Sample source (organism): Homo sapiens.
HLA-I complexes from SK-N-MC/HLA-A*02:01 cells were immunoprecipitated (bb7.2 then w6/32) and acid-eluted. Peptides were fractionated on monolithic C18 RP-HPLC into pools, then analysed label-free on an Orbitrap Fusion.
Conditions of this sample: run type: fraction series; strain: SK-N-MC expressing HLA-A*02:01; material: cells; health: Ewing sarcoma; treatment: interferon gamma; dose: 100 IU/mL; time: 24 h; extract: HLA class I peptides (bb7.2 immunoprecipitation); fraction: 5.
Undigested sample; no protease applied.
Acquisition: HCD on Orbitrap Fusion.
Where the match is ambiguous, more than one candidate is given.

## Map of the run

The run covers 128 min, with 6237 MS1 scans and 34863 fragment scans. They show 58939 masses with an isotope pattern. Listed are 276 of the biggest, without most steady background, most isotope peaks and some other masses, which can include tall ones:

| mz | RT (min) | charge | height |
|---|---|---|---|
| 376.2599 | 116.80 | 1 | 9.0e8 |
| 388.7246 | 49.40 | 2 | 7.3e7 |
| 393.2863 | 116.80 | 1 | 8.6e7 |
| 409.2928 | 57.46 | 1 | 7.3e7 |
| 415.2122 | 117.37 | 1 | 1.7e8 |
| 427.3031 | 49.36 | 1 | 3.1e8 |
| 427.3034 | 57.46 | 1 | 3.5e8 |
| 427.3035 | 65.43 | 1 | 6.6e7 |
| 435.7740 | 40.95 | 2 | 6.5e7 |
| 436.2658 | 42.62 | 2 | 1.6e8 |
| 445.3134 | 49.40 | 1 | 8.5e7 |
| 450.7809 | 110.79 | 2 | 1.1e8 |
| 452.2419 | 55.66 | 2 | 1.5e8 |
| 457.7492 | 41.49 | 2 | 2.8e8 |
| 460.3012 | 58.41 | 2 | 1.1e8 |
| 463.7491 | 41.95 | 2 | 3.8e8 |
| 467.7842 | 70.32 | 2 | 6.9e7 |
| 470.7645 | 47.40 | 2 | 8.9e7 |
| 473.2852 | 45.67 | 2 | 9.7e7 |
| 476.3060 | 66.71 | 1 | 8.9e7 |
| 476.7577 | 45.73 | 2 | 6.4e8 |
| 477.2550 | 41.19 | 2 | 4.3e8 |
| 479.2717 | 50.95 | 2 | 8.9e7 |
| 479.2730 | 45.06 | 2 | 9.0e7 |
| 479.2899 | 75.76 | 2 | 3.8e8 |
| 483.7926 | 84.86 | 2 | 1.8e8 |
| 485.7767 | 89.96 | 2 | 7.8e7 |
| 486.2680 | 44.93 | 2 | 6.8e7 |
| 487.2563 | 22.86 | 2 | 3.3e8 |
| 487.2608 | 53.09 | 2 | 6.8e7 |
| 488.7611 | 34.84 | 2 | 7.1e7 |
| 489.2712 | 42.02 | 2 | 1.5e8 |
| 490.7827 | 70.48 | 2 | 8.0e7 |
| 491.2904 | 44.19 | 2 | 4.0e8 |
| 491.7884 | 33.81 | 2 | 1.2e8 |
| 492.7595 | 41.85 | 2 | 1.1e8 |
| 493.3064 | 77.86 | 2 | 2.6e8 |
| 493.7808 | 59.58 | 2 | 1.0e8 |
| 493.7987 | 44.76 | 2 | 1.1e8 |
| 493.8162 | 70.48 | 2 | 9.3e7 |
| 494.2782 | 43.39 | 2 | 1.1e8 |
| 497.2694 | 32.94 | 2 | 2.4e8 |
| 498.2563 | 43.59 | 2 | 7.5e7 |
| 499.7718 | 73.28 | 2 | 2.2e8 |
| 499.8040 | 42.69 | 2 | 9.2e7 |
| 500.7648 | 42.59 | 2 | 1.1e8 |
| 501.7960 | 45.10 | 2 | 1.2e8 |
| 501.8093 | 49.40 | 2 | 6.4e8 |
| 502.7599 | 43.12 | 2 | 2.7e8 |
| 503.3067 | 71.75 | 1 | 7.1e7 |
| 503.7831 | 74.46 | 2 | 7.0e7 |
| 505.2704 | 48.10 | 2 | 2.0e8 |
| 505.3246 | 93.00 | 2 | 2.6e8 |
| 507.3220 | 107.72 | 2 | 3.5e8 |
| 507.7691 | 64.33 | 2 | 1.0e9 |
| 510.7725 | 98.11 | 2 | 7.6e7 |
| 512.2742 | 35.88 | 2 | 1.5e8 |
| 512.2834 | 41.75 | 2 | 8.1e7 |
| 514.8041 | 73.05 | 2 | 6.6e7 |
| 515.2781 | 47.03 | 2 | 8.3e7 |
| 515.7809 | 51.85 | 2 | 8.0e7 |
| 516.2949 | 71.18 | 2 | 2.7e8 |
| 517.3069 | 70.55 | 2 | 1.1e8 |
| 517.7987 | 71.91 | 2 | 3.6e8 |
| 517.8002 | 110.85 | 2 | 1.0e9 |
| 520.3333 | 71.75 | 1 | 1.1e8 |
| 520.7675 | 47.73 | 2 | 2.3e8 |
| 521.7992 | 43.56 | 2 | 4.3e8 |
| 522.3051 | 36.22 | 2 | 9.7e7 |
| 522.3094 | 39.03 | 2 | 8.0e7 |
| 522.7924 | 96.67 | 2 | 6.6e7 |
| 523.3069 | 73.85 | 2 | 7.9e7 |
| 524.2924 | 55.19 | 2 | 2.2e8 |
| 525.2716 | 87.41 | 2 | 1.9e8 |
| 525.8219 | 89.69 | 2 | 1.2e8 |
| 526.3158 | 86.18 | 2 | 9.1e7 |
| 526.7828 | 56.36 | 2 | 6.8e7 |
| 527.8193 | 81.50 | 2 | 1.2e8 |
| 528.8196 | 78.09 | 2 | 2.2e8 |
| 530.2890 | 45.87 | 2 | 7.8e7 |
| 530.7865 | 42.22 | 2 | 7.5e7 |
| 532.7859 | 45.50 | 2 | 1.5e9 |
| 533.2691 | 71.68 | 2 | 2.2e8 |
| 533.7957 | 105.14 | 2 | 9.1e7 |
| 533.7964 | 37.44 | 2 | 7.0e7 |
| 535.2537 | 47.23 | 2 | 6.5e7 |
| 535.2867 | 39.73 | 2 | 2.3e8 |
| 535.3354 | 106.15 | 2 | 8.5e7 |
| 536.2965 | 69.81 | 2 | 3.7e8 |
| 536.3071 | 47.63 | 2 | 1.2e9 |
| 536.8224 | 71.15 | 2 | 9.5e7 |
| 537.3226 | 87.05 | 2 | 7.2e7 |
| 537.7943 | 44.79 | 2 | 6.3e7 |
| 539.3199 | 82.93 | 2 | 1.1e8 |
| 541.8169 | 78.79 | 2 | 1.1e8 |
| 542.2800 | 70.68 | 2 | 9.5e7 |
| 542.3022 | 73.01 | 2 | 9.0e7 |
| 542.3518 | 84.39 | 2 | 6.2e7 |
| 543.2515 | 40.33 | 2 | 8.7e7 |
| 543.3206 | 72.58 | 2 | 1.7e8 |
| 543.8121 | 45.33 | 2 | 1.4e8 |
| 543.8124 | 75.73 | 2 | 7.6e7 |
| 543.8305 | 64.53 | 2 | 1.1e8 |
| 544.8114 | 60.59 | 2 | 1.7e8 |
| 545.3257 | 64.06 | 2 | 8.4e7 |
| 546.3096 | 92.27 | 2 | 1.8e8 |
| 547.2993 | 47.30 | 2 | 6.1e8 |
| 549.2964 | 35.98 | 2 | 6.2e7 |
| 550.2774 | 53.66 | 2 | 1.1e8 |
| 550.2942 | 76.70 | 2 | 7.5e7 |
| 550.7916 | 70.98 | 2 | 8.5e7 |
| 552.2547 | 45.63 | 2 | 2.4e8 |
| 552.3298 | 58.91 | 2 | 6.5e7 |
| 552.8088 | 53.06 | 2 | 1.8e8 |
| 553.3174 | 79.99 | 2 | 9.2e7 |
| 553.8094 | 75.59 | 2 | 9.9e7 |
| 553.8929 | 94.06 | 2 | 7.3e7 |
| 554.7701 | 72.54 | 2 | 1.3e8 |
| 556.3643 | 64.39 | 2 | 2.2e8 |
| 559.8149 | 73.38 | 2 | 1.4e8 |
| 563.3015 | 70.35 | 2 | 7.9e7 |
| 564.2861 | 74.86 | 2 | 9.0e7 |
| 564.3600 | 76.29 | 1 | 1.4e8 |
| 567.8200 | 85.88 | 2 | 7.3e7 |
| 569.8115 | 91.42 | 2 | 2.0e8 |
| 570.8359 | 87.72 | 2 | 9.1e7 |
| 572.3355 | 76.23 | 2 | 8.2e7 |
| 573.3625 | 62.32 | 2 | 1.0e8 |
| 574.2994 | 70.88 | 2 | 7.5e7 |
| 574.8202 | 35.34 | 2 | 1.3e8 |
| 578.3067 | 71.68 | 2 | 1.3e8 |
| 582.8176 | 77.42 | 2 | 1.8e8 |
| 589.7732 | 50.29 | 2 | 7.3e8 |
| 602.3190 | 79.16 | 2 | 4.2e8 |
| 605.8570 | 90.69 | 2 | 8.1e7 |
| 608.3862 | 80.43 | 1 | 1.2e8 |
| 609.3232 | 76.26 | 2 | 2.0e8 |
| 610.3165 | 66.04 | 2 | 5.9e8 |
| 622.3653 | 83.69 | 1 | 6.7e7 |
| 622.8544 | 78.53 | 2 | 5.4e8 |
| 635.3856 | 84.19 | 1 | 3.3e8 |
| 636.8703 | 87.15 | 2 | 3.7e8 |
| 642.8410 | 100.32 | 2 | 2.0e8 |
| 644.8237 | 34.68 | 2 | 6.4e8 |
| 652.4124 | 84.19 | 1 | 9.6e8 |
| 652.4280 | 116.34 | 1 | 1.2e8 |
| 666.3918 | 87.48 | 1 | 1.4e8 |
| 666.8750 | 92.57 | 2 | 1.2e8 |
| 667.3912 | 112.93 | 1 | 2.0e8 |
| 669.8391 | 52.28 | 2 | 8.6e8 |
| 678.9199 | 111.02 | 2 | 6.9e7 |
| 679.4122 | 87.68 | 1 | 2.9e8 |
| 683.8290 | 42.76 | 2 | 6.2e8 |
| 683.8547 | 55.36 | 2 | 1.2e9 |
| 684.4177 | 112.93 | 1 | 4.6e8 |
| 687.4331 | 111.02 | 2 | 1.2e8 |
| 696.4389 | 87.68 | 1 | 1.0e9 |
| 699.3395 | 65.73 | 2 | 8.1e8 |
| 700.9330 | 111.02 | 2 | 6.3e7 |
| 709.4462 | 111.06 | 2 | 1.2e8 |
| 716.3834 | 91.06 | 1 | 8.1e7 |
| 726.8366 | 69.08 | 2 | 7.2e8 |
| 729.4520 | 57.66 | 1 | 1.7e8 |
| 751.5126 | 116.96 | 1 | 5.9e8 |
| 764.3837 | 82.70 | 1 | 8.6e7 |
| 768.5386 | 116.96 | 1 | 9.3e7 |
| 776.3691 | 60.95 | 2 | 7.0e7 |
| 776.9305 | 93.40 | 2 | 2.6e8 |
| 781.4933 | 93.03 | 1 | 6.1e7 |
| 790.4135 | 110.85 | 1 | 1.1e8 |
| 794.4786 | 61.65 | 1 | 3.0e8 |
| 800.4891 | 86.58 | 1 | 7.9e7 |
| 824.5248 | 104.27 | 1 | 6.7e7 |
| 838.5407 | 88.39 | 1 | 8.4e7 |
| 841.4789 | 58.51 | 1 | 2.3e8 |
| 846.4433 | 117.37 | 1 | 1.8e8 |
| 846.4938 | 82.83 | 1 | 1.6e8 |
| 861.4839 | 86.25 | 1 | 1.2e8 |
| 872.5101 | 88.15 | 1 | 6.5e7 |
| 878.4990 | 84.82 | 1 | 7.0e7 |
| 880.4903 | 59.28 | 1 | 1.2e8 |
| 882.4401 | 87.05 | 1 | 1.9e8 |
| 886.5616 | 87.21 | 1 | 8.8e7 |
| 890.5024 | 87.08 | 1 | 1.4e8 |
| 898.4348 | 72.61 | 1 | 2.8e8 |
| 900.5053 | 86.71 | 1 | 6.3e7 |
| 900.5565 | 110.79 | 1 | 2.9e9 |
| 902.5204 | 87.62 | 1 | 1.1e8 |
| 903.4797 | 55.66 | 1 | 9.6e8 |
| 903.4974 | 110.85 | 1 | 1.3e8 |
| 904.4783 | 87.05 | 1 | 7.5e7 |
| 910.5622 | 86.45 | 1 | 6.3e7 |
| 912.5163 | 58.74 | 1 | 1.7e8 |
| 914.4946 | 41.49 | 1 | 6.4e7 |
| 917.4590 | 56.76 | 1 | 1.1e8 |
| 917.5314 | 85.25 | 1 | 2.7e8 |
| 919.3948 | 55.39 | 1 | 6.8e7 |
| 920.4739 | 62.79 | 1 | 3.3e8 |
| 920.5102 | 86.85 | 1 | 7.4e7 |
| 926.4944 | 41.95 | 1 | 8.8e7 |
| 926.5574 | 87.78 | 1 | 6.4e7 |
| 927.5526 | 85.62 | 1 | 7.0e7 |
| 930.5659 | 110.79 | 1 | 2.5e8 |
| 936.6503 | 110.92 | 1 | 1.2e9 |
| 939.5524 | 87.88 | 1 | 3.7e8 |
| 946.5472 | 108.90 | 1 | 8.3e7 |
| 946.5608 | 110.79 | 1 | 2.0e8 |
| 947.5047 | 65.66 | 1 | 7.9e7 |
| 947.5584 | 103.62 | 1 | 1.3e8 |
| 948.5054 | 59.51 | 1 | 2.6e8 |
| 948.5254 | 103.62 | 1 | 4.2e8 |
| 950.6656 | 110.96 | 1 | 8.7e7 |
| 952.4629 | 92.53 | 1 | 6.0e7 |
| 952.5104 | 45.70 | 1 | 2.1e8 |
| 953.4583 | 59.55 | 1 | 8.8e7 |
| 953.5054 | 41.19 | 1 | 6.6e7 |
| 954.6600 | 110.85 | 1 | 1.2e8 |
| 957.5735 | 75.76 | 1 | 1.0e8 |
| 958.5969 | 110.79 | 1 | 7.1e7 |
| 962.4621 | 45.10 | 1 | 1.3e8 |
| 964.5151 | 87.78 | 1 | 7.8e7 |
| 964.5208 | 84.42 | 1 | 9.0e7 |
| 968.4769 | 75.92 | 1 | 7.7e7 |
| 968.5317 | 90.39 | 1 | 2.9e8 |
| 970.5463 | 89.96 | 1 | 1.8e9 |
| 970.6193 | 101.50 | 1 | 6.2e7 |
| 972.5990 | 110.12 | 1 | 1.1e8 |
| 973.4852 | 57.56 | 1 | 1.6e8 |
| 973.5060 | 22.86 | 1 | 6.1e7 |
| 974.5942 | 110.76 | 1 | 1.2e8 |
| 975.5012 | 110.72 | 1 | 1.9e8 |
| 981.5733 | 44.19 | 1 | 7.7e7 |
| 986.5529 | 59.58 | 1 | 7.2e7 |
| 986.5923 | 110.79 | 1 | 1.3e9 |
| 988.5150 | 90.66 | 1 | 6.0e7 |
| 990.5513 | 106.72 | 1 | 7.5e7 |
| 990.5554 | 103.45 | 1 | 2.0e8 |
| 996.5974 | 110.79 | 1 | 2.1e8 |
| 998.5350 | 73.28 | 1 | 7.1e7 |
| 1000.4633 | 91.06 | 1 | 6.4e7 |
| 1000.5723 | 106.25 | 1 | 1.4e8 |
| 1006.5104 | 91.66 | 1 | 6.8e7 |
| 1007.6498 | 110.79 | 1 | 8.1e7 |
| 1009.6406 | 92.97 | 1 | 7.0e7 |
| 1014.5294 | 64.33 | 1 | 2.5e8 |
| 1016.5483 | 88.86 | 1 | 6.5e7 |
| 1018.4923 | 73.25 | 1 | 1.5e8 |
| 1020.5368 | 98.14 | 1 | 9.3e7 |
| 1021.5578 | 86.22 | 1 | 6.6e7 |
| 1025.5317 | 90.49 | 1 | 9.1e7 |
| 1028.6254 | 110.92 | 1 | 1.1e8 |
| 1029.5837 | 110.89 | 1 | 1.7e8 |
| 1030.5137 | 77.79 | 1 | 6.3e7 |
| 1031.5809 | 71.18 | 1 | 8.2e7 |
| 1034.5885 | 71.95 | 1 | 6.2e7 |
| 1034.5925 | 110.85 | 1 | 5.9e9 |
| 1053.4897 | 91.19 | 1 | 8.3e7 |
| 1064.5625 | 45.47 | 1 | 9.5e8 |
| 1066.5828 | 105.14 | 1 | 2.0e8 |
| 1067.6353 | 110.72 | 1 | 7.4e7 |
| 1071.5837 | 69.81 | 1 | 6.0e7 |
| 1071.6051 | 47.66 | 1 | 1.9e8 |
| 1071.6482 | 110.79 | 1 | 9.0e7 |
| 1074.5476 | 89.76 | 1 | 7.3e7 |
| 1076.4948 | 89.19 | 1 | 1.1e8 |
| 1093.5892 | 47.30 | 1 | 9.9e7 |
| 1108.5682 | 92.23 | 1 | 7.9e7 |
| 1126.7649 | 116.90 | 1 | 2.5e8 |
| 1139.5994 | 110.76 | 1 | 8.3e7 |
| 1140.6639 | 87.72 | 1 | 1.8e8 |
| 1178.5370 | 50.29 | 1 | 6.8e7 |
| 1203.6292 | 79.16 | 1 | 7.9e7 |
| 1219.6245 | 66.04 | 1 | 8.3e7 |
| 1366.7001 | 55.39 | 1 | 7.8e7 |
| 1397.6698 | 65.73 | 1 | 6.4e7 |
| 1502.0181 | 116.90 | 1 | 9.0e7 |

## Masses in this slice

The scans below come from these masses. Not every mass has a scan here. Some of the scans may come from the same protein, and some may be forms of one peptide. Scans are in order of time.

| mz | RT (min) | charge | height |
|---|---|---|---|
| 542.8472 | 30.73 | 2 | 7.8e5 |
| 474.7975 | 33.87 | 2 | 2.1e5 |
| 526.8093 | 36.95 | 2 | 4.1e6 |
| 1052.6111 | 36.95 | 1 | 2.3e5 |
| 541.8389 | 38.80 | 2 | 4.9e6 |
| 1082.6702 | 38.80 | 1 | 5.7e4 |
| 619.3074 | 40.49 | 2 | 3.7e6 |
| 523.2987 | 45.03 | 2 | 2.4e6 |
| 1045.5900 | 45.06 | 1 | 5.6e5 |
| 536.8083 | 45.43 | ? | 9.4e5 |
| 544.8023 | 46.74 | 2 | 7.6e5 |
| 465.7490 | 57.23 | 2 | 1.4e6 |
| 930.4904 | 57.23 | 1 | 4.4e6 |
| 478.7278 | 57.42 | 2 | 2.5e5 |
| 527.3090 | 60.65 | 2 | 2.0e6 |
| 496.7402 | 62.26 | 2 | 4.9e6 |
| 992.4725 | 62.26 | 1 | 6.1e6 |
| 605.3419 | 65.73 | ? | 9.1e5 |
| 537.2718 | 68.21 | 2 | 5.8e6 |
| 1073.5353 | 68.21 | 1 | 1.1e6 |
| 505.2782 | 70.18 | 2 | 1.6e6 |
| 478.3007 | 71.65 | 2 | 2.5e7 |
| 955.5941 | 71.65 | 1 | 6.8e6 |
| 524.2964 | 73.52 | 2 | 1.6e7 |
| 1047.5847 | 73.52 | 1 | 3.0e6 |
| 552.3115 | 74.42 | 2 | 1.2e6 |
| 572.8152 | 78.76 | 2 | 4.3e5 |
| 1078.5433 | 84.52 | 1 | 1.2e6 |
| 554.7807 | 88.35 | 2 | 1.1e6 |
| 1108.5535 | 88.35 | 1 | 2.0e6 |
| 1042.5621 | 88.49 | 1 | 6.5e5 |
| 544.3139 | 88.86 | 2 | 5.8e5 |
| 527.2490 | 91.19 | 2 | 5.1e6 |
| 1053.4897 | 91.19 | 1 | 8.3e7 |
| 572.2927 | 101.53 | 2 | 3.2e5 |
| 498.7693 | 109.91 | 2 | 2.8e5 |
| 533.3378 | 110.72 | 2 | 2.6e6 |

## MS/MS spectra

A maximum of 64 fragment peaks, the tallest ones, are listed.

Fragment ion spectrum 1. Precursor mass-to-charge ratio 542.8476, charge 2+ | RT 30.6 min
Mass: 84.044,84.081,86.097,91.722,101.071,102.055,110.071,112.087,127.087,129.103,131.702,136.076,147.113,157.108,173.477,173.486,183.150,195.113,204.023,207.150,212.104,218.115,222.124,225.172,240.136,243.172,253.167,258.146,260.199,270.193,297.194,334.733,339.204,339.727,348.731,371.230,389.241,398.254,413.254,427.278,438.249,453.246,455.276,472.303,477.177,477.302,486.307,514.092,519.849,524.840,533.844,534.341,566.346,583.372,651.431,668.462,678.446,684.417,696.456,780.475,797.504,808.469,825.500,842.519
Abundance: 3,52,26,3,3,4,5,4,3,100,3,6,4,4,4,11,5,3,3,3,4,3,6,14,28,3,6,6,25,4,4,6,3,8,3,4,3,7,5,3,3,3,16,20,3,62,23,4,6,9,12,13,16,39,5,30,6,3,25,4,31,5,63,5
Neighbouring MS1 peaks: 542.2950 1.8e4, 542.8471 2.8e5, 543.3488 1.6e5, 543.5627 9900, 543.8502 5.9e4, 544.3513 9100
Shortlist:
- RLQGKIEKL [0.98]
Annotated peaks:
84.044,imm. E-H2O
84.081,imm. K-NH3
86.097,imm. L/I
101.071,imm. Q
102.055,imm. E
112.087,imm. R-NH3
240.136,int(EK-H2O)
243.172,y2-NH3
253.167,b2-NH3
258.146,int(EK)
260.199,y2
270.193,b2
339.727,b6-H2O++
348.731,b6++
371.230,y3-H2O
389.241,y3
398.254,b3
413.254,b7++
427.278,a4
438.249,b4-NH3
455.276,b4
477.302,b8++
533.844,p-H2O++
534.341,p-NH3++
566.346,b5-NH3
583.372,b5
668.462,a6
678.446,b6-H2O
696.456,b6
797.504,a7
808.469,b7-NH3
825.500,b7

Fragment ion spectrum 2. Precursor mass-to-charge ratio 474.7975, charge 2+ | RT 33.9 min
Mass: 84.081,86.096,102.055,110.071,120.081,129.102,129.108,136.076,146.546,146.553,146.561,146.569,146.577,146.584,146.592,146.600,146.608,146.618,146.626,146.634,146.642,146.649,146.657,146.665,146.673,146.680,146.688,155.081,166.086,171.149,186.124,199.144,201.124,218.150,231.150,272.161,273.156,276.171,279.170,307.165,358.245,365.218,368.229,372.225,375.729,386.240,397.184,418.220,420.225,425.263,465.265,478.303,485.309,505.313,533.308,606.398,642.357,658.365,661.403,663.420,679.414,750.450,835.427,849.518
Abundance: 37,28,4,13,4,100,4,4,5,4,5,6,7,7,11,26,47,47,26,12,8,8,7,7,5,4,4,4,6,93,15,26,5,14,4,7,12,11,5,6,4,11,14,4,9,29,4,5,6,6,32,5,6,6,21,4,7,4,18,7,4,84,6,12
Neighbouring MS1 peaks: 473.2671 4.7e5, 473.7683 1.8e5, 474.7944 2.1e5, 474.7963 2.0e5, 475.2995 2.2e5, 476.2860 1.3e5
Shortlist:
- VVSGKIFKA [0.99]
Annotated peaks:
84.081,imm. K-NH3
86.096,imm. L/I
120.081,imm. F
171.149,a2
199.144,b2
201.124,y2-NH3
218.150,y2
273.156,int(SGK)
365.218,y3
372.225,int(VSGK)
375.729,y7++
386.240,int(SGKI)
425.263,y8++
478.303,y4
606.398,y5
663.420,y6
750.450,y7
849.518,y8

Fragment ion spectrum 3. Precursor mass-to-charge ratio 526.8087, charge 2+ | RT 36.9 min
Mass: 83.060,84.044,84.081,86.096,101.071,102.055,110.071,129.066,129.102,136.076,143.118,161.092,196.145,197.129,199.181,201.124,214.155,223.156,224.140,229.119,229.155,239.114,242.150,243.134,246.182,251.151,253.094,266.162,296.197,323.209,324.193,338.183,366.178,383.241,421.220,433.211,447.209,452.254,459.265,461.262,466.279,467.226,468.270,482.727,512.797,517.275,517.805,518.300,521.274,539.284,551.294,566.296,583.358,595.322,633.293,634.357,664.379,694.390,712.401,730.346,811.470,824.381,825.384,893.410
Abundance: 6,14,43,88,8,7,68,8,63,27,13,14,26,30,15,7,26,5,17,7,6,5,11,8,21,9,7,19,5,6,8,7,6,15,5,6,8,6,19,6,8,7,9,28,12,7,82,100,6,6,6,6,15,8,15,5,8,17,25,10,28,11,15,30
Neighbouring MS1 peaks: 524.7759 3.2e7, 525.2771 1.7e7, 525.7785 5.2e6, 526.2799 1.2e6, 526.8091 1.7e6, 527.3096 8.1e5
Shortlist:
- QLVESLHKV [0.99]
Annotated peaks:
84.044,imm. E-H2O
84.081,imm. K-NH3
86.096,imm. L/I
101.071,a1
102.055,imm. E
110.071,imm. H
201.124,int(SL)
214.155,a2
223.156,int(LH-CO)
224.140,b2-H2O
229.119,int(VE)
229.155,y2-NH3
242.150,b2
246.182,y2
251.151,int(LH)
266.162,int(HK)
323.209,b3-H2O
324.193,b3-NH3
338.183,int(SLH)
383.241,y3
452.254,b4-H2O
459.265,b8-H2O++
466.279,int(SLHK)
467.226,int(ESLH)
468.270,b8++
517.805,p-H2O++
518.300,p-NH3++
539.284,b5-H2O
583.358,y5
694.390,y6-H2O
712.401,y6
811.470,y7

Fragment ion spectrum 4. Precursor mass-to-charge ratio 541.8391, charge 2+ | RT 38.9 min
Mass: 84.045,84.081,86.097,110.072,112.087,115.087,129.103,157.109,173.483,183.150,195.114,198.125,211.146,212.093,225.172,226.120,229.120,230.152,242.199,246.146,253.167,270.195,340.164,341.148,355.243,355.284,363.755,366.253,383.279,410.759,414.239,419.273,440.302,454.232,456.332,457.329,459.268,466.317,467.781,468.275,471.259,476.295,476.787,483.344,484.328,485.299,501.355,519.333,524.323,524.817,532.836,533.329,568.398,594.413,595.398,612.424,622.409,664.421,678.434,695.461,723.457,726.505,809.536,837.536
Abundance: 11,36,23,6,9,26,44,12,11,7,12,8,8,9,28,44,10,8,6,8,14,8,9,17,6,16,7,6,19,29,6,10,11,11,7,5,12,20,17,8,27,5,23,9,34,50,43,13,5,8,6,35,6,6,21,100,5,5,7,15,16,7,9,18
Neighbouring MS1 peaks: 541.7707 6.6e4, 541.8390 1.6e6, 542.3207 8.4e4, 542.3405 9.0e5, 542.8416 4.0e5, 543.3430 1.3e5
Shortlist:
- RLITKPQNL [0.99]
Annotated peaks:
84.045,imm. Q-NH3
84.081,imm. K-NH3
86.097,imm. L/I
112.087,imm. R-NH3
198.125,int(PQ-CO)
226.120,int(PQ)
229.120,y2-NH3
230.152,int(TK)
242.199,a2
246.146,y2
253.167,b2-NH3
270.195,b2
340.164,int(PQN)
355.243,b6++
355.284,a3
366.253,b3-NH3
383.279,b3
410.759,b7-NH3++
419.273,b7++
454.232,y4-NH3
456.332,a4
466.317,b4-H2O
467.781,b8-NH3++
471.259,y4
476.295,b8++
484.328,b4
532.836,p-H2O++
533.329,p-NH3++
594.413,b5-H2O
595.398,b5-NH3
612.424,b5
837.536,b7

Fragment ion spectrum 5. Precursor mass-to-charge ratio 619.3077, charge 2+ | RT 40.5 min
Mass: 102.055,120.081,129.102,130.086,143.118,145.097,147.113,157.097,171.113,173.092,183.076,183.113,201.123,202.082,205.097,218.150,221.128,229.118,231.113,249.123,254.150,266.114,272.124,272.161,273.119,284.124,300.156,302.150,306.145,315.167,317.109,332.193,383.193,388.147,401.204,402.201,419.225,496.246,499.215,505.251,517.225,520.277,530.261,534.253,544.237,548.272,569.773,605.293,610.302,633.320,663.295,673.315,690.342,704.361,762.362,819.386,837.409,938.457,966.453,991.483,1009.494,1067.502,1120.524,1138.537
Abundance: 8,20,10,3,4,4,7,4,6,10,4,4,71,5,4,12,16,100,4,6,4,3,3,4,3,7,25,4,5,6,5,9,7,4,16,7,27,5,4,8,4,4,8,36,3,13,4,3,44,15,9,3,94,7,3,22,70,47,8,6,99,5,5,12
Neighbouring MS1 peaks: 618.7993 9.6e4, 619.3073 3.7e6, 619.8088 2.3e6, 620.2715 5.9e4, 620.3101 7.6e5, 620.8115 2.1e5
Shortlist: no reliable match

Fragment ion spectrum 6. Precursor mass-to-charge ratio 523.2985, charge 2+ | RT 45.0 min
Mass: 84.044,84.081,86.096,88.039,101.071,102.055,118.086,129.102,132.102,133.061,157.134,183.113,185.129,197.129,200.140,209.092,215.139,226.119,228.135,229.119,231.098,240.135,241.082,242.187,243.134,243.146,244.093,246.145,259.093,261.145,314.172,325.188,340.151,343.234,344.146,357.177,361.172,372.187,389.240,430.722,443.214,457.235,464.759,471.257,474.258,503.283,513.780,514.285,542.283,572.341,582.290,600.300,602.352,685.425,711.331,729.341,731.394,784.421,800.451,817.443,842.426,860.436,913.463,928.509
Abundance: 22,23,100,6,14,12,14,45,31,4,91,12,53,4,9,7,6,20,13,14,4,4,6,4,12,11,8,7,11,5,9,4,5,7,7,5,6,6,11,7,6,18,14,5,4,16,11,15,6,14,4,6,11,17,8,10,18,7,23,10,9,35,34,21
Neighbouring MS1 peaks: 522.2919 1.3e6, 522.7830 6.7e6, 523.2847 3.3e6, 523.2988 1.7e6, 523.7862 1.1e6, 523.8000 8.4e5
Shortlist:
- KITTQLDQV [0.99]
Annotated peaks:
84.044,imm. Q-NH3
84.081,imm. K-NH3
86.096,imm. L/I
88.039,imm. D
101.071,imm. Q
118.086,y1
228.135,y2-H2O
229.119,y2-NH3
242.187,b2
246.145,y2
343.234,b3
344.146,y3-NH3
357.177,int(QLD)
361.172,y3
457.235,y4-NH3
464.759,b8++
474.258,y4
572.341,b5
685.425,b6
800.451,b7
928.509,b8
Further peaks fit a co-eluting peptide: ALEEVNKEL/2 at m/z 522.78, with y1 132.102, b2 185.129, y2 261.145, b3 314.172, y3 389.240, b4 443.214, y4 503.283, b5 542.283, y5 602.352, y6 731.394, b7 784.421, y7 860.436, b8 913.463

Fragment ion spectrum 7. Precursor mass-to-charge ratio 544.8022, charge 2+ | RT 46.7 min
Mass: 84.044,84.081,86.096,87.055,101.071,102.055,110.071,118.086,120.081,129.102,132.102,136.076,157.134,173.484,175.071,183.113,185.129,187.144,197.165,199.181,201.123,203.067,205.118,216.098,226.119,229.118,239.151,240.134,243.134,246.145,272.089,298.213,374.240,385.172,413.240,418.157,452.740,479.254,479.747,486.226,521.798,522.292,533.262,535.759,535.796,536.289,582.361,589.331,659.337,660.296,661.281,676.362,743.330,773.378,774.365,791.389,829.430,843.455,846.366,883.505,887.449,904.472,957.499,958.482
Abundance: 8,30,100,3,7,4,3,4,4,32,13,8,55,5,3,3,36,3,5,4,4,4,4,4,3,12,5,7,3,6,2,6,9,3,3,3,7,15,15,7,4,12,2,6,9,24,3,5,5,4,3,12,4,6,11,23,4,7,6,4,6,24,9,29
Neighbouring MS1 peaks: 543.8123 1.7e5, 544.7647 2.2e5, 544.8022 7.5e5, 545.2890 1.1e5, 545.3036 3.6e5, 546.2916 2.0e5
Shortlist:
- ALLDSSQKNL [0.99]
Annotated peaks:
84.044,imm. Q-NH3
84.081,imm. K-NH3
86.096,imm. L/I
87.055,imm. N
101.071,imm. Q
132.102,y1
157.134,a2
175.071,int(SS)
185.129,b2
203.067,int(DS)
216.098,int(SQ)
229.118,y2-NH3
246.145,y2
298.213,b3
374.240,y3
413.240,b4
418.157,int(DSSQ)
452.740,y8++
479.254,b9++
535.796,p-H2O++
536.289,p-NH3++
589.331,y5
659.337,y6-NH3
676.362,y6
773.378,y7-H2O
774.365,y7-NH3
791.389,y7
843.455,b8
887.449,y8-NH3
904.472,y8
957.499,b9

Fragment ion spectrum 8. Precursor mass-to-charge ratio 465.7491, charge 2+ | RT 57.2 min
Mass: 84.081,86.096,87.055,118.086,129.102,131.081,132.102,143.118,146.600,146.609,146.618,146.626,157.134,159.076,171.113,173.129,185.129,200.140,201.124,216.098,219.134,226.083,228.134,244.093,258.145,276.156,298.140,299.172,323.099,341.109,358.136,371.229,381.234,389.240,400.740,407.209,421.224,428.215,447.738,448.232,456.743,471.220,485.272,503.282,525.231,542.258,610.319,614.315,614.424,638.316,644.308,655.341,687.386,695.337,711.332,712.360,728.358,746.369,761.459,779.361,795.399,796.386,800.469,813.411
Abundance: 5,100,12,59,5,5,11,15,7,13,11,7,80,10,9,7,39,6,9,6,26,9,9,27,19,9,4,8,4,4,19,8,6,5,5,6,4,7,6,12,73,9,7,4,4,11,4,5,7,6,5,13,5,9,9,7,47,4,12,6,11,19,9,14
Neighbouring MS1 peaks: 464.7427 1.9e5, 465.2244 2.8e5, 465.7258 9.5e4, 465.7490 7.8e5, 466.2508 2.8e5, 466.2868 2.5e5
Shortlist:
- ALNENLGTV [0.99]
Annotated peaks:
86.096,imm. L/I
87.055,imm. N
118.086,y1
131.081,int(GT-CO)
143.118,int(LG-CO)
157.134,a2
159.076,int(GT)
171.113,int(LG)
185.129,b2
200.140,int(LN-CO)
201.124,y2-H2O
216.098,int(NE-CO)
219.134,y2
226.083,int(NE-H2O)
228.134,int(LN)
244.093,int(NE)
258.145,y3-H2O
276.156,y3
299.172,b3
358.136,int(NEN)
371.229,y4-H2O
389.240,y4
428.215,b4
456.743,p-H2O++
471.220,int(LNEN)
485.272,y5-H2O
503.282,y5
525.231,b5-NH3
542.258,b5
614.315,y6-H2O
638.316,b6-NH3
655.341,b6
695.337,b7-NH3
712.360,b7
728.358,y7-H2O
746.369,y7
795.399,b8-H2O
796.386,b8-NH3
813.411,b8

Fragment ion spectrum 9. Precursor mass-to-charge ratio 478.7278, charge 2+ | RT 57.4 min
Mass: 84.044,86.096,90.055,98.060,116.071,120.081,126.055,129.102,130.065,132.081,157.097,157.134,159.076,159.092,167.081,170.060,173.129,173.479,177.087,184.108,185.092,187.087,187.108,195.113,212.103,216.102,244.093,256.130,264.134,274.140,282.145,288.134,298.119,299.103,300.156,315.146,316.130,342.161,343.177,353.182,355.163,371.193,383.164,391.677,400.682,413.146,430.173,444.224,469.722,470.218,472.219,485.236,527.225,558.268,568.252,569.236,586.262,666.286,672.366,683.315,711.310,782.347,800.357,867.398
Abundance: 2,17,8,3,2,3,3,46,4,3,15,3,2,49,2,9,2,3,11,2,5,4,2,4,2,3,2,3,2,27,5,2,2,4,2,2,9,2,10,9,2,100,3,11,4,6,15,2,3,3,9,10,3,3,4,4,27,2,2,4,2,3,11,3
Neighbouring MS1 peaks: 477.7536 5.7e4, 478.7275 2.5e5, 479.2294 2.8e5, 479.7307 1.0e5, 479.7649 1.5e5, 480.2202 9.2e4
Shortlist:
- GVWENPPSA [0.99]
Annotated peaks:
84.044,imm. E-H2O
90.055,y1
129.102,a2
157.097,b2
159.076,y2-H2O
159.092,imm. W
167.081,int(PS-H2O)
177.087,y2
184.108,int(NP-CO)
185.092,int(PS)
195.113,int(PP)
212.103,int(NP)
244.093,int(EN)
256.130,y3-H2O
264.134,int(PPS-H2O)
274.140,y3
282.145,int(PPS)
288.134,int(WE-CO)
298.119,int(WE-H2O)
316.130,int(WE)
343.177,b3
353.182,y4-H2O
371.193,y4
430.173,int(WEN)
444.224,a4
469.722,p-H2O++
470.218,p-NH3++
472.219,b4
485.236,y5
527.225,int(WENP)
558.268,a5
568.252,b5-H2O
569.236,b5-NH3
586.262,b5
666.286,b6-NH3
683.315,b6
782.347,y7-H2O
800.357,y7
867.398,b8

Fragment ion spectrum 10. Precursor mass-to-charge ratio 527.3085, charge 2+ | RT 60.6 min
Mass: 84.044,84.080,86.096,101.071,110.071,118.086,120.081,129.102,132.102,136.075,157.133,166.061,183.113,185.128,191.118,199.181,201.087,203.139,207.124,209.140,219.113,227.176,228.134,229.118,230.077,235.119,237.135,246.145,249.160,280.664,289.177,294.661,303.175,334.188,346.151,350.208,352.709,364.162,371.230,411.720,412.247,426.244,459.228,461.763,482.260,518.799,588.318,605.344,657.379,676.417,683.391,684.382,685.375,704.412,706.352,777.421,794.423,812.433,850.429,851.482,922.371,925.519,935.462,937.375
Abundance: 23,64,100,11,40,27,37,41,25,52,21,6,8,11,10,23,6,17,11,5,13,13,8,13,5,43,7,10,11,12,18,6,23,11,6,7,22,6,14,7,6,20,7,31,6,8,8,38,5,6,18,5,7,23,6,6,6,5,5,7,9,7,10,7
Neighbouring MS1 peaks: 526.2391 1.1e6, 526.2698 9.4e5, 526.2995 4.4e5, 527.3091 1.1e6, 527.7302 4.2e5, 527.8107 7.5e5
Shortlist:
- KLEPHVFAL [0.99]
Annotated peaks:
84.044,imm. E-H2O
84.080,imm. K-NH3
86.096,imm. L/I
110.071,imm. H
120.081,imm. F
132.102,y1
185.128,y2-H2O
191.118,int(FA-CO)
203.139,y2
207.124,int(PH-CO)
209.140,int(HV-CO)
219.113,int(FA)
235.119,int(PH)
237.135,int(HV)
294.661,b5-NH3++
303.175,b5++
334.188,int(PHV)
346.151,int(EPH-H2O)
350.208,y3
352.709,b6++
364.162,int(EPH)
371.230,b3
426.244,b7++
461.763,b8++
518.799,p-NH3++
588.318,b5-NH3
605.344,b5
676.417,a6
683.391,y6
704.412,b6
794.423,y7-H2O
812.433,y7
851.482,b7
925.519,y8

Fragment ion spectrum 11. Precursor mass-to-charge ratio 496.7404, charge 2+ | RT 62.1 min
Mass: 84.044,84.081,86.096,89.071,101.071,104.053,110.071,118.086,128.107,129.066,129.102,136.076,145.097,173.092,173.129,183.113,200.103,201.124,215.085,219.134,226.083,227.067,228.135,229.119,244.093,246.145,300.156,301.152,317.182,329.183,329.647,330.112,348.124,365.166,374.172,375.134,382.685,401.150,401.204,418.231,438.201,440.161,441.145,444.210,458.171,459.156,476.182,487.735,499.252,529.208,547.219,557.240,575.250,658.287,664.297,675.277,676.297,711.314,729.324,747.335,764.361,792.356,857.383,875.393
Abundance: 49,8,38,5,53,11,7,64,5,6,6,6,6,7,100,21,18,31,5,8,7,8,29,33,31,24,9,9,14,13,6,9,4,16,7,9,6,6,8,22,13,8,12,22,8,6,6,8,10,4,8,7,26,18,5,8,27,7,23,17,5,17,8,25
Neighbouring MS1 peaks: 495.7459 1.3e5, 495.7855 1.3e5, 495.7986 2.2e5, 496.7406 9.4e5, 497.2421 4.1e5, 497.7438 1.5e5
Shortlist:
- SIQDMTAQV [0.99]
Annotated peaks:
84.044,imm. Q-NH3
86.096,imm. L/I
101.071,imm. Q
104.053,imm. M
118.086,y1
145.097,int(TA-CO)
173.092,int(TA)
173.129,a2
183.113,b2-H2O
200.103,int(AQ)
201.124,b2
228.135,y2-H2O
229.119,y2-NH3
244.093,int(QD)
246.145,y2
300.156,y3-NH3
301.152,int(TAQ)
317.182,y3
329.183,b3
330.112,int(DMT-H2O)
348.124,int(DMT)
375.134,int(QDM)
401.204,y4-NH3
418.231,y4
444.210,b4
476.182,int(QDMT)
487.735,p-H2O++
557.240,b5-H2O
575.250,b5
658.287,b6-H2O
664.297,y6
676.297,b6
729.324,b7-H2O
747.335,b7
792.356,y7
857.383,b8-H2O
875.393,b8

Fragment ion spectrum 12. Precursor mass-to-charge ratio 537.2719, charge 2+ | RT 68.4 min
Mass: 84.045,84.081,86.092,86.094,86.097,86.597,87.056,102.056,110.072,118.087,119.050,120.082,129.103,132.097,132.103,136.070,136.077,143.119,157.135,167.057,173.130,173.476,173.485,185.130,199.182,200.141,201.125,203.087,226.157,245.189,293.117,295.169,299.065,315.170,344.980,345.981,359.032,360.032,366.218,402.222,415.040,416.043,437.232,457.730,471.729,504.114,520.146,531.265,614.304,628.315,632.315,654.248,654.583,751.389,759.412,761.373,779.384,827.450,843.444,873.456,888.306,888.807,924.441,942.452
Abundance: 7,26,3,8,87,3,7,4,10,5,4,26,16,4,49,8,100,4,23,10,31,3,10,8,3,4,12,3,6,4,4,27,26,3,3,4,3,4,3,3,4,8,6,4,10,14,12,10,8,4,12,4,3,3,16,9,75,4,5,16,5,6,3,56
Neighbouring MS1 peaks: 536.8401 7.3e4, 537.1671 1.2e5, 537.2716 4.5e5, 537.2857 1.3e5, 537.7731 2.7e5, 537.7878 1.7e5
Shortlist:
- KAMAETFYL [0.99]
Annotated peaks:
84.045,imm. E-H2O
84.081,imm. K-NH3
86.097,imm. L/I
102.056,imm. E
120.082,imm. F
132.103,y1
136.077,imm. Y
200.141,b2
203.087,int(AM)
295.169,y2
402.222,b4
471.729,b8++
531.265,b5
614.304,b6-H2O
632.315,b6
751.389,a7
761.373,b7-H2O
779.384,b7
924.441,b8-H2O
942.452,b8

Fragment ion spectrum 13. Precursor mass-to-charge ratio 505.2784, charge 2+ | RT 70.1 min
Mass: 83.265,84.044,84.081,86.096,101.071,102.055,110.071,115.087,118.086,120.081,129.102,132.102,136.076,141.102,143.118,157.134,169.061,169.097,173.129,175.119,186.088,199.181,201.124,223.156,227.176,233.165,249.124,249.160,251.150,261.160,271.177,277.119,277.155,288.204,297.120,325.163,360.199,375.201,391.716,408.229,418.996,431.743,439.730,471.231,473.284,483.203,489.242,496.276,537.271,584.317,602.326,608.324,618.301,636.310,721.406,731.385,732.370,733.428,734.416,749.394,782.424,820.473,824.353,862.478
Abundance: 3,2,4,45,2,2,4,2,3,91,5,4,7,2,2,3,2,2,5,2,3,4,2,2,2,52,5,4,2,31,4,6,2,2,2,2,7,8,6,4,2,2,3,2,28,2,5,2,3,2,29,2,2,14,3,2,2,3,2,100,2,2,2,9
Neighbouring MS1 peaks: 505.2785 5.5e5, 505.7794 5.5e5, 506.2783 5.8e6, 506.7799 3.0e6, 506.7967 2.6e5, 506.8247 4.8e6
Shortlist:
- FLFEGQRI [0.99]
Annotated peaks:
84.044,imm. E-H2O
86.096,imm. L/I
101.071,imm. Q
102.055,imm. E
120.081,imm. F
132.102,y1
186.088,int(GQ)
233.165,a2
249.124,int(FE-CO)
261.160,b2
271.177,y2-NH3
277.119,int(FE)
288.204,y2
375.201,y6++
408.229,b3
431.743,y7++
439.730,b7++
471.231,int(EGQR)
473.284,y4
496.276,p-H2O++
537.271,b4
584.317,y5-H2O
602.326,y5
731.385,y6-H2O
732.370,y6-NH3
749.394,y6
862.478,y7

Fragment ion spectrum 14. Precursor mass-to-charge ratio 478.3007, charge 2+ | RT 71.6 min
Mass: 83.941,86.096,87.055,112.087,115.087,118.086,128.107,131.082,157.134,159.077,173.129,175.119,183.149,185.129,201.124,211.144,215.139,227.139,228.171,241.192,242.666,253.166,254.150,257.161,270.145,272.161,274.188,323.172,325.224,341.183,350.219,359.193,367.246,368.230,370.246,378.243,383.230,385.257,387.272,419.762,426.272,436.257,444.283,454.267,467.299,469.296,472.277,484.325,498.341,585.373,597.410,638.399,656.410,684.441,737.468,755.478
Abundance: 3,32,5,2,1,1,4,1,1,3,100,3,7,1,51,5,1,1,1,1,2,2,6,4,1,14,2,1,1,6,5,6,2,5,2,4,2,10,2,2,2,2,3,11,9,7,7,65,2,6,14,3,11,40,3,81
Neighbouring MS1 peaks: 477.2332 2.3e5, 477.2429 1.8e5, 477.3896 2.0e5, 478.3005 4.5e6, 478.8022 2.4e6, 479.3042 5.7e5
Shortlist:
- SLASLPLRV [0.99]
Annotated peaks:
86.096,imm. L/I
112.087,imm. R-NH3
118.086,y1
131.082,int(AS-CO)
157.134,int(LA-CO)
159.077,int(AS)
173.129,a2
183.149,int(LP-CO)
185.129,int(LA)
201.124,b2
211.144,int(LP)
242.666,y4++
254.150,b3-H2O
257.161,y2-NH3
272.161,b3
274.188,y2
341.183,b4-H2O
359.193,b4
367.246,int(PLR)
370.246,y3-NH3
378.243,y7++
387.272,y3
419.762,b8++
426.272,y8-NH3++
444.283,a5
454.267,b5-H2O
467.299,y4-NH3
469.296,p-H2O++
472.277,b5
484.325,y4
597.410,y5
684.441,y6
737.468,y7-H2O
755.478,y7

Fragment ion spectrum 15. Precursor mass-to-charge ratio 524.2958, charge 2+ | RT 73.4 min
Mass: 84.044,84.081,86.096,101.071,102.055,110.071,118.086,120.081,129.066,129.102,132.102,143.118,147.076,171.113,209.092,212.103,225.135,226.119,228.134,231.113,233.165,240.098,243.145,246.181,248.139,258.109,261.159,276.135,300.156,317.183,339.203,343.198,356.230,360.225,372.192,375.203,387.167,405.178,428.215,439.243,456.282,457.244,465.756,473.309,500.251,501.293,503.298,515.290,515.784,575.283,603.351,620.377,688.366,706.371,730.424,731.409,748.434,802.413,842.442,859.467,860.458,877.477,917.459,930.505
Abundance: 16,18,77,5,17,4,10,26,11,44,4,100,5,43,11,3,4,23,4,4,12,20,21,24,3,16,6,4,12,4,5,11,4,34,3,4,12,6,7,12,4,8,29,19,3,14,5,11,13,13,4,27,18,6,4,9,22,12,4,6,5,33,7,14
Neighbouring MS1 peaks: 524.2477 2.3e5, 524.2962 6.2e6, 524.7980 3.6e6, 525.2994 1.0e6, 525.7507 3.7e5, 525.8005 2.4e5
Shortlist:
- GLEQFINKV [0.99]
Annotated peaks:
84.044,imm. E-H2O
84.081,imm. K-NH3
86.096,imm. L/I
101.071,imm. Q
102.055,imm. E
118.086,y1
120.081,imm. F
143.118,a2
171.113,b2
228.134,int(IN)
233.165,int(FI-CO)
240.098,int(EQ-H2O)
243.145,int(NK)
246.181,y2
248.139,int(QF-CO)
258.109,int(EQ)
261.159,int(FI)
276.135,int(QF)
300.156,b3
343.198,y3-NH3
356.230,int(INK)
360.225,y3
375.203,int(FIN)
387.167,int(EQF-H2O)
405.178,int(EQF)
428.215,b4
439.243,y7++
456.282,y4-NH3
457.244,b8-NH3++
465.756,b8++
473.309,y4
503.298,int(FINK)
515.290,p-H2O++
515.784,p-NH3++
575.283,b5
603.351,y5-NH3
620.377,y5
688.366,b6
731.409,y6-NH3
748.434,y6
802.413,b7
859.467,y7-H2O
860.458,y7-NH3
877.477,y7
930.505,b8

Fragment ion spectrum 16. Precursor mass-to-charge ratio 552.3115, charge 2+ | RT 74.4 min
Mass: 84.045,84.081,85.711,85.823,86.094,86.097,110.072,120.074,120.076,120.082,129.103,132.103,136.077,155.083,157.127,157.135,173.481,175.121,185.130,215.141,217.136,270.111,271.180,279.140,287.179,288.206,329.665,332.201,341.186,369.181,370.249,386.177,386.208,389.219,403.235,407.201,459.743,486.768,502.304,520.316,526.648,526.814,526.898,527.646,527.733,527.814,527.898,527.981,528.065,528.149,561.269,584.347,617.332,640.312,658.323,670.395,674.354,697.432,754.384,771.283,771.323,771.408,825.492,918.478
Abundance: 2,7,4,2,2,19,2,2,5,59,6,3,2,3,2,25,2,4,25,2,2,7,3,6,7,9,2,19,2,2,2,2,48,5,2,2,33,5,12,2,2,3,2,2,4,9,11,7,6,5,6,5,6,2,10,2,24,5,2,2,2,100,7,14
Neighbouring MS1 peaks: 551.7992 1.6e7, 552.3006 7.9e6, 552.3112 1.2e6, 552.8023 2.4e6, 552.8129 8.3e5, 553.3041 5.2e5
Shortlist:
- KIQDVLQM[Oxidation]L [0.90]
Annotated peaks:
84.045,imm. Q-NH3
84.081,imm. K-NH3
86.097,imm. L/I
132.103,y1
215.141,y2-CH4SO
279.140,y2
370.249,b3
407.201,y3
486.768,b8++
520.316,p-CH4SO++
584.347,b5
697.432,b6
825.492,b7
Further peaks fit a co-eluting peptide: ALFPGDVDRL/2 at m/z 551.80, with b2 185.130, y2 288.206, b3 332.201, y3 403.235, y4 502.304, y5 617.332, y6 674.354, y7 771.408, y8 918.478

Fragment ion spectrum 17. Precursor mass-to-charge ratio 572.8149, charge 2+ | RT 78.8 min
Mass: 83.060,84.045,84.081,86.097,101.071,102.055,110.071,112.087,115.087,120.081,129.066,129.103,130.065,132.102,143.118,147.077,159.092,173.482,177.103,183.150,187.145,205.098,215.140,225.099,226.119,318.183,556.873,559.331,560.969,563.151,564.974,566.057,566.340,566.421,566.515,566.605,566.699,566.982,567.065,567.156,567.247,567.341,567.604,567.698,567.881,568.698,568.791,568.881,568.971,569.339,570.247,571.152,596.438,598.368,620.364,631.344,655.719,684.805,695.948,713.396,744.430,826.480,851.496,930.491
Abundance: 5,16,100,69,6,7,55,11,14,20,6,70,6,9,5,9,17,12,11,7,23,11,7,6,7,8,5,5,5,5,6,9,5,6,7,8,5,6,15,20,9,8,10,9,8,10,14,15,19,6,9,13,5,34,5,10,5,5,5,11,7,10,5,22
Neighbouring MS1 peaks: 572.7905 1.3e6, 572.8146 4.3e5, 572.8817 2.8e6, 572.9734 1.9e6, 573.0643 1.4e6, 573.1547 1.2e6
Shortlist:
- TIADIVEDRL [0.90]
Annotated peaks:
84.045,imm. E-H2O
86.097,imm. L/I
102.055,imm. E
112.087,imm. R-NH3
132.102,y1
187.145,a2
215.140,b2
631.344,y5
744.430,y6
930.491,y8

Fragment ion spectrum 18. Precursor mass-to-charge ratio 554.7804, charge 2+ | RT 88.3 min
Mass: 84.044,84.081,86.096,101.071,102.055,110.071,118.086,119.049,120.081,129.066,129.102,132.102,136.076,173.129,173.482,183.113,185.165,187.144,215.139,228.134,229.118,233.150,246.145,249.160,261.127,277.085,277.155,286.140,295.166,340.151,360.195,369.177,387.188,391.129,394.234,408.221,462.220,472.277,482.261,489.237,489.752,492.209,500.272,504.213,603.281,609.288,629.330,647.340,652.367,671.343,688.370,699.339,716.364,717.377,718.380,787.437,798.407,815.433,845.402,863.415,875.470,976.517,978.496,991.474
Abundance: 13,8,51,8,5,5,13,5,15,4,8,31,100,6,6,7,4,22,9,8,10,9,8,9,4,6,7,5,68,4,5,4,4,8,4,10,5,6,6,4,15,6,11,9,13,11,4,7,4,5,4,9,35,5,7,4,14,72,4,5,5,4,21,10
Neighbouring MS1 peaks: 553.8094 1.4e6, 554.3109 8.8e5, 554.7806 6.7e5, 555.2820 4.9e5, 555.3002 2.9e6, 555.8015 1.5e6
Shortlist:
- TLDGIFSEQV [0.99]
Annotated peaks:
84.044,imm. E-H2O
86.096,imm. L/I
101.071,imm. Q
102.055,imm. E
118.086,y1
120.081,imm. F
187.144,a2
215.139,b2
228.134,y2-H2O
229.118,y2-NH3
246.145,y2
286.140,int(LDG)
369.177,b4-H2O
387.188,b4
462.220,y4
472.277,a5
482.261,b5-H2O
492.209,int(FSEQ)
500.272,b5
609.288,y5
629.330,b6-H2O
647.340,b6
716.364,b7-H2O
845.402,b8-H2O
863.415,b8
991.474,b9

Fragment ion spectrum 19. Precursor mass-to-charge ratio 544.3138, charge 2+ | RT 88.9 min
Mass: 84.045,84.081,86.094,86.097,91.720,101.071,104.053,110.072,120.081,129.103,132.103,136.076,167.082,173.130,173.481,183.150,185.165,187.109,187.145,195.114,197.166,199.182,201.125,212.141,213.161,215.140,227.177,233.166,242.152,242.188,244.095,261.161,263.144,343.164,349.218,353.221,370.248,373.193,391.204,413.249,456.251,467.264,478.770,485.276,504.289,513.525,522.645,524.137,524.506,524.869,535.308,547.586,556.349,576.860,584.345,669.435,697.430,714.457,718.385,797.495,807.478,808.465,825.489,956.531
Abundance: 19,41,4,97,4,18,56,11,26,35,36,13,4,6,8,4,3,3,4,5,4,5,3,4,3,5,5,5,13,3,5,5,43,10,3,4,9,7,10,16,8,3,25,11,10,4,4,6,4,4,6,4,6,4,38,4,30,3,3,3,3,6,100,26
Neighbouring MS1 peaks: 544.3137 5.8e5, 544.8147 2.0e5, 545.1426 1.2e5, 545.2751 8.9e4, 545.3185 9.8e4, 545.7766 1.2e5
Compared with scan 16, this peptide measures about 16.00 Da lighter. Recurring here: scan 16's b3, b5, b6, b7 and y1. Shifted by that mass, divided by the ion's charge: scan 16's b8++ to 478.770, y2 to 263.144, y3 to 391.204.
Shortlist:
- KIQDVLQML [0.99]
Annotated peaks:
84.045,imm. Q-NH3
84.081,imm. K-NH3
86.097,imm. L/I
101.071,imm. Q
104.053,imm. M
132.103,y1
185.165,int(VL-CO)
213.161,int(VL)
242.152,int(IQ)
242.188,b2
244.095,int(QD)
263.144,y2
343.164,int(QDV)
349.218,b6++
353.221,b3-NH3
370.248,b3
373.193,y3-H2O
391.204,y3
413.249,b7++
456.251,int(IQDV)
467.264,b4-H2O
478.770,b8++
485.276,b4
504.289,y4
535.308,p-H2O++
556.349,a5
584.345,b5
669.435,a6
697.430,b6
718.385,y6
797.495,a7
807.478,b7-H2O
808.465,b7-NH3
825.489,b7
956.531,b8

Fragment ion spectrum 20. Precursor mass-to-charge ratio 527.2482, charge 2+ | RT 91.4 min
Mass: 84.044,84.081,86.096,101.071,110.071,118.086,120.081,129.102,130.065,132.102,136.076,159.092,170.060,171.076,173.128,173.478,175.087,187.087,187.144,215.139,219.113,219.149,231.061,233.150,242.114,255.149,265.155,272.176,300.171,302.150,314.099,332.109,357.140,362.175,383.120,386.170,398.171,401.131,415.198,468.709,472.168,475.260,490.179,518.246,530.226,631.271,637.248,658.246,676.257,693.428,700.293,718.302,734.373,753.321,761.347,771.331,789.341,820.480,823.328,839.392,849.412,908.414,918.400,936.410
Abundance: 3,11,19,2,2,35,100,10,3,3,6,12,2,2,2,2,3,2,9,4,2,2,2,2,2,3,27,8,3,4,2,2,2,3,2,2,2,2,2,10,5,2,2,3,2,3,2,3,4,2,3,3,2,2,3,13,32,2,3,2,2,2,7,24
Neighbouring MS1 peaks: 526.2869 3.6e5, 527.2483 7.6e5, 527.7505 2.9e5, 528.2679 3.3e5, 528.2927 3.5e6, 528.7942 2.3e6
Shortlist:
- WIDDTSAFV [0.99]
Annotated peaks:
86.096,imm. L/I
118.086,y1
120.081,imm. F
159.092,imm. W
219.113,int(AF)
231.061,int(DD)
265.155,y2
272.176,a2
300.171,b2
314.099,int(DDT-H2O)
332.109,int(DDT)
415.198,b3
518.246,p-H2O++
530.226,b4
631.271,b5
700.293,b6-H2O
718.302,b6
761.347,a7
771.331,b7-H2O
789.341,b7
908.414,a8
918.400,b8-H2O
936.410,b8

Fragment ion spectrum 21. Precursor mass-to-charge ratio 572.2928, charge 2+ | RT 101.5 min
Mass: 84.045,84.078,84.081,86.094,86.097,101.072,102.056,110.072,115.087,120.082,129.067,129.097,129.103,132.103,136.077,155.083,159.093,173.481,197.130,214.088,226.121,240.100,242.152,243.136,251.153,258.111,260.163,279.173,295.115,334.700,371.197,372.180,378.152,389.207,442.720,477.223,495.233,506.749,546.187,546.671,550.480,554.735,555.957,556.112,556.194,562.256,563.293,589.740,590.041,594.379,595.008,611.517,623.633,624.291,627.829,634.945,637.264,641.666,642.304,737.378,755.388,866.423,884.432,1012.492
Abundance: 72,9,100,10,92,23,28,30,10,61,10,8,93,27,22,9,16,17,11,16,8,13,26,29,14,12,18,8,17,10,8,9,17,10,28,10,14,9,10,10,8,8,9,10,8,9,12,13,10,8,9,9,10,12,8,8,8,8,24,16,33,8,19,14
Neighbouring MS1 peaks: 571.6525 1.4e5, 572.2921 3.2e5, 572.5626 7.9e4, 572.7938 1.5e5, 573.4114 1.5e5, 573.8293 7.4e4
Shortlist:
- FM[Oxidation]TVFLEQL [0.99]
Annotated peaks:
84.045,imm. E-H2O
86.097,imm. L/I
101.072,imm. Q
102.056,imm. E
120.082,imm. F
132.103,y1
242.152,y2-H2O
243.136,y2-NH3
260.163,y2
295.115,b2
371.197,y3-H2O
372.180,y3-NH3
378.152,b3-H2O
389.207,y3
477.223,b4-H2O
495.233,b4
563.293,p-H2O++
624.291,b5-H2O
642.304,b5
737.378,b6-H2O
755.388,b6
866.423,b7-H2O
884.432,b7
1012.492,b8

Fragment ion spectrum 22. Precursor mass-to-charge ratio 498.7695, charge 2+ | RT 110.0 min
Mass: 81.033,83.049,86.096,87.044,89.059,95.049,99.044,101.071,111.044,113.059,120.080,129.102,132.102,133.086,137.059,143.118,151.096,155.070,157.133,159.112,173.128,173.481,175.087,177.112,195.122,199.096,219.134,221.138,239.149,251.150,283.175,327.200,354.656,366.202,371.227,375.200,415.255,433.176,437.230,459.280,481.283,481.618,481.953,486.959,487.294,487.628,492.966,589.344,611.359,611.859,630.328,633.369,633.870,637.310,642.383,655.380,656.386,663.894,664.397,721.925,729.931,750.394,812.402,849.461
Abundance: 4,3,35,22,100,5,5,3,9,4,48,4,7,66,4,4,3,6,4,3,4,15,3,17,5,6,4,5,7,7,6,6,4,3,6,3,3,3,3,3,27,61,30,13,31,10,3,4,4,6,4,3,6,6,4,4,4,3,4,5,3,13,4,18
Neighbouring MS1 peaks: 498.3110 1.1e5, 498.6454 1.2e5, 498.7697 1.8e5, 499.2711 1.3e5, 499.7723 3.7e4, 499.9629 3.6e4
Shortlist: unassigned

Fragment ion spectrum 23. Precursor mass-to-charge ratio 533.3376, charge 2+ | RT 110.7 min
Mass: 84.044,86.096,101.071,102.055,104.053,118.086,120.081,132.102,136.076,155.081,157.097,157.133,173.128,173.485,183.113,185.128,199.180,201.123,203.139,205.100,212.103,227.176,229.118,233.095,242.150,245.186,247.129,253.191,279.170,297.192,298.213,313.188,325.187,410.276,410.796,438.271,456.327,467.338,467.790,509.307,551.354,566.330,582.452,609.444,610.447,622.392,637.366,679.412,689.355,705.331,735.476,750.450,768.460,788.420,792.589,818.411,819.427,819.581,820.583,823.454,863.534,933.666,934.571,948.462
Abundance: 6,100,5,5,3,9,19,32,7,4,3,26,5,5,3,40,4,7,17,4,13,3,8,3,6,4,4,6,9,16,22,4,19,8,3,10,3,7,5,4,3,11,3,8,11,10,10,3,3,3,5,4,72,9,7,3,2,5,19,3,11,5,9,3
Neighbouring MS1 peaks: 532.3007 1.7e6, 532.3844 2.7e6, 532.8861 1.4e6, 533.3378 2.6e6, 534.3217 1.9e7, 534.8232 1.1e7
Shortlist: unknown

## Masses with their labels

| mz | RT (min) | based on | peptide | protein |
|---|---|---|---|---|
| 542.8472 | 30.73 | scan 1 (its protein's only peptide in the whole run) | RLQGKIEKL | NIN (rests on one peptide) |
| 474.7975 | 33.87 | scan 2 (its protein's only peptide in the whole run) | VVSGKIFKA | ZBTB10 (rests on one peptide) |
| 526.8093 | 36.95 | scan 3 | QLVESLHKV | NUP54 |
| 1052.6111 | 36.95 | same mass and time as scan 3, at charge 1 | QLVESLHKV | NUP54 |
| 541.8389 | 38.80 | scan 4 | RLITKPQNL | SNX3 |
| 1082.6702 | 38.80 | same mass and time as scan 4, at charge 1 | RLITKPQNL | SNX3 |
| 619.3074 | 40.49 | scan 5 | no label | - |
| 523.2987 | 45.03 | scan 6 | KITTQLDQV | EEA1 |
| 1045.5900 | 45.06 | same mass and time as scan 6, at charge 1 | KITTQLDQV | EEA1 |
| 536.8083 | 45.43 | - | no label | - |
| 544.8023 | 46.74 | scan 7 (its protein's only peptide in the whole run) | ALLDSSQKNL | ZNF669 (rests on one peptide) |
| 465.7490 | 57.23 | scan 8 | ALNENLGTV | EEA1 |
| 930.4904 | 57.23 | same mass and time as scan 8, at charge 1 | ALNENLGTV | EEA1 |
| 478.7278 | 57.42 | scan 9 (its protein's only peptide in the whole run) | GVWENPPSA | GPBP1L1 (rests on one peptide) |
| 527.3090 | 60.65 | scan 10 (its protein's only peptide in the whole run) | KLEPHVFAL | MYO9B (rests on one peptide) |
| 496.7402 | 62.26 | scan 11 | SIQDMTAQV | FLNA |
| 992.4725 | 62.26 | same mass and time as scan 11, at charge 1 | SIQDMTAQV | FLNA |
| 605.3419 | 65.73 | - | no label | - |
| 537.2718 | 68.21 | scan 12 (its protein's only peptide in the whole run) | KAMAETFYL | EXOG (rests on one peptide) |
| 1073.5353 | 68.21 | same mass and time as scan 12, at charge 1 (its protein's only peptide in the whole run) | KAMAETFYL | EXOG (rests on one peptide) |
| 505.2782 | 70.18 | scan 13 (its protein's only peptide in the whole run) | FLFEGQRI | SUMO1 (or a close relative) (rests on one peptide) |
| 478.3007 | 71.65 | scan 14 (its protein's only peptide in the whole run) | SLASLPLRV | CLPTM1 (rests on one peptide) |
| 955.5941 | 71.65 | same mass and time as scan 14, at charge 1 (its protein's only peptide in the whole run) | SLASLPLRV | CLPTM1 (rests on one peptide) |
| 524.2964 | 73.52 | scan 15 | GLEQFINKV | SNX3 |
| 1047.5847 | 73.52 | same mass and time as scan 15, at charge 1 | GLEQFINKV | SNX3 |
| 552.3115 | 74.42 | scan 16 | KIQDVLQM[Oxidation]L | EXOC4 |
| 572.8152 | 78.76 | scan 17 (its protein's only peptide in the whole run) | TIADIVEDRL | L3MBTL4 (rests on one peptide) |
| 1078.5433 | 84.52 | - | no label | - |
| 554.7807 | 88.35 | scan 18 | TLDGIFSEQV | RCC2 |
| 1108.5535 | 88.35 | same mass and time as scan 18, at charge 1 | TLDGIFSEQV | RCC2 |
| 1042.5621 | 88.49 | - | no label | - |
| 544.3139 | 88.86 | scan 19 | KIQDVLQML | EXOC4 |
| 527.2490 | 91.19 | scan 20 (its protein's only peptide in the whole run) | WIDDTSAFV | PARN (rests on one peptide) |
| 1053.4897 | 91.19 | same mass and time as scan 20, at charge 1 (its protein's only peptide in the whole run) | WIDDTSAFV | PARN (rests on one peptide) |
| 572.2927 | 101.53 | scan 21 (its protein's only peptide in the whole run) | FM[Oxidation]TVFLEQL | SLC39A3 (rests on one peptide) |
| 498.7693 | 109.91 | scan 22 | no label | - |
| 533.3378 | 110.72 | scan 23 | no label | - |

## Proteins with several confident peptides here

- Scans 4 and 15: 2 peptides of Sorting nexin-3 (SNX3, O60493). These scans cover residues 10-18 and 121-129 of its 162 residues.
- Scans 6 and 8: 2 peptides of Early endosome antigen 1 (EEA1, Q15075). These scans cover residues 685-693 and 1245-1253 of its 1411 residues.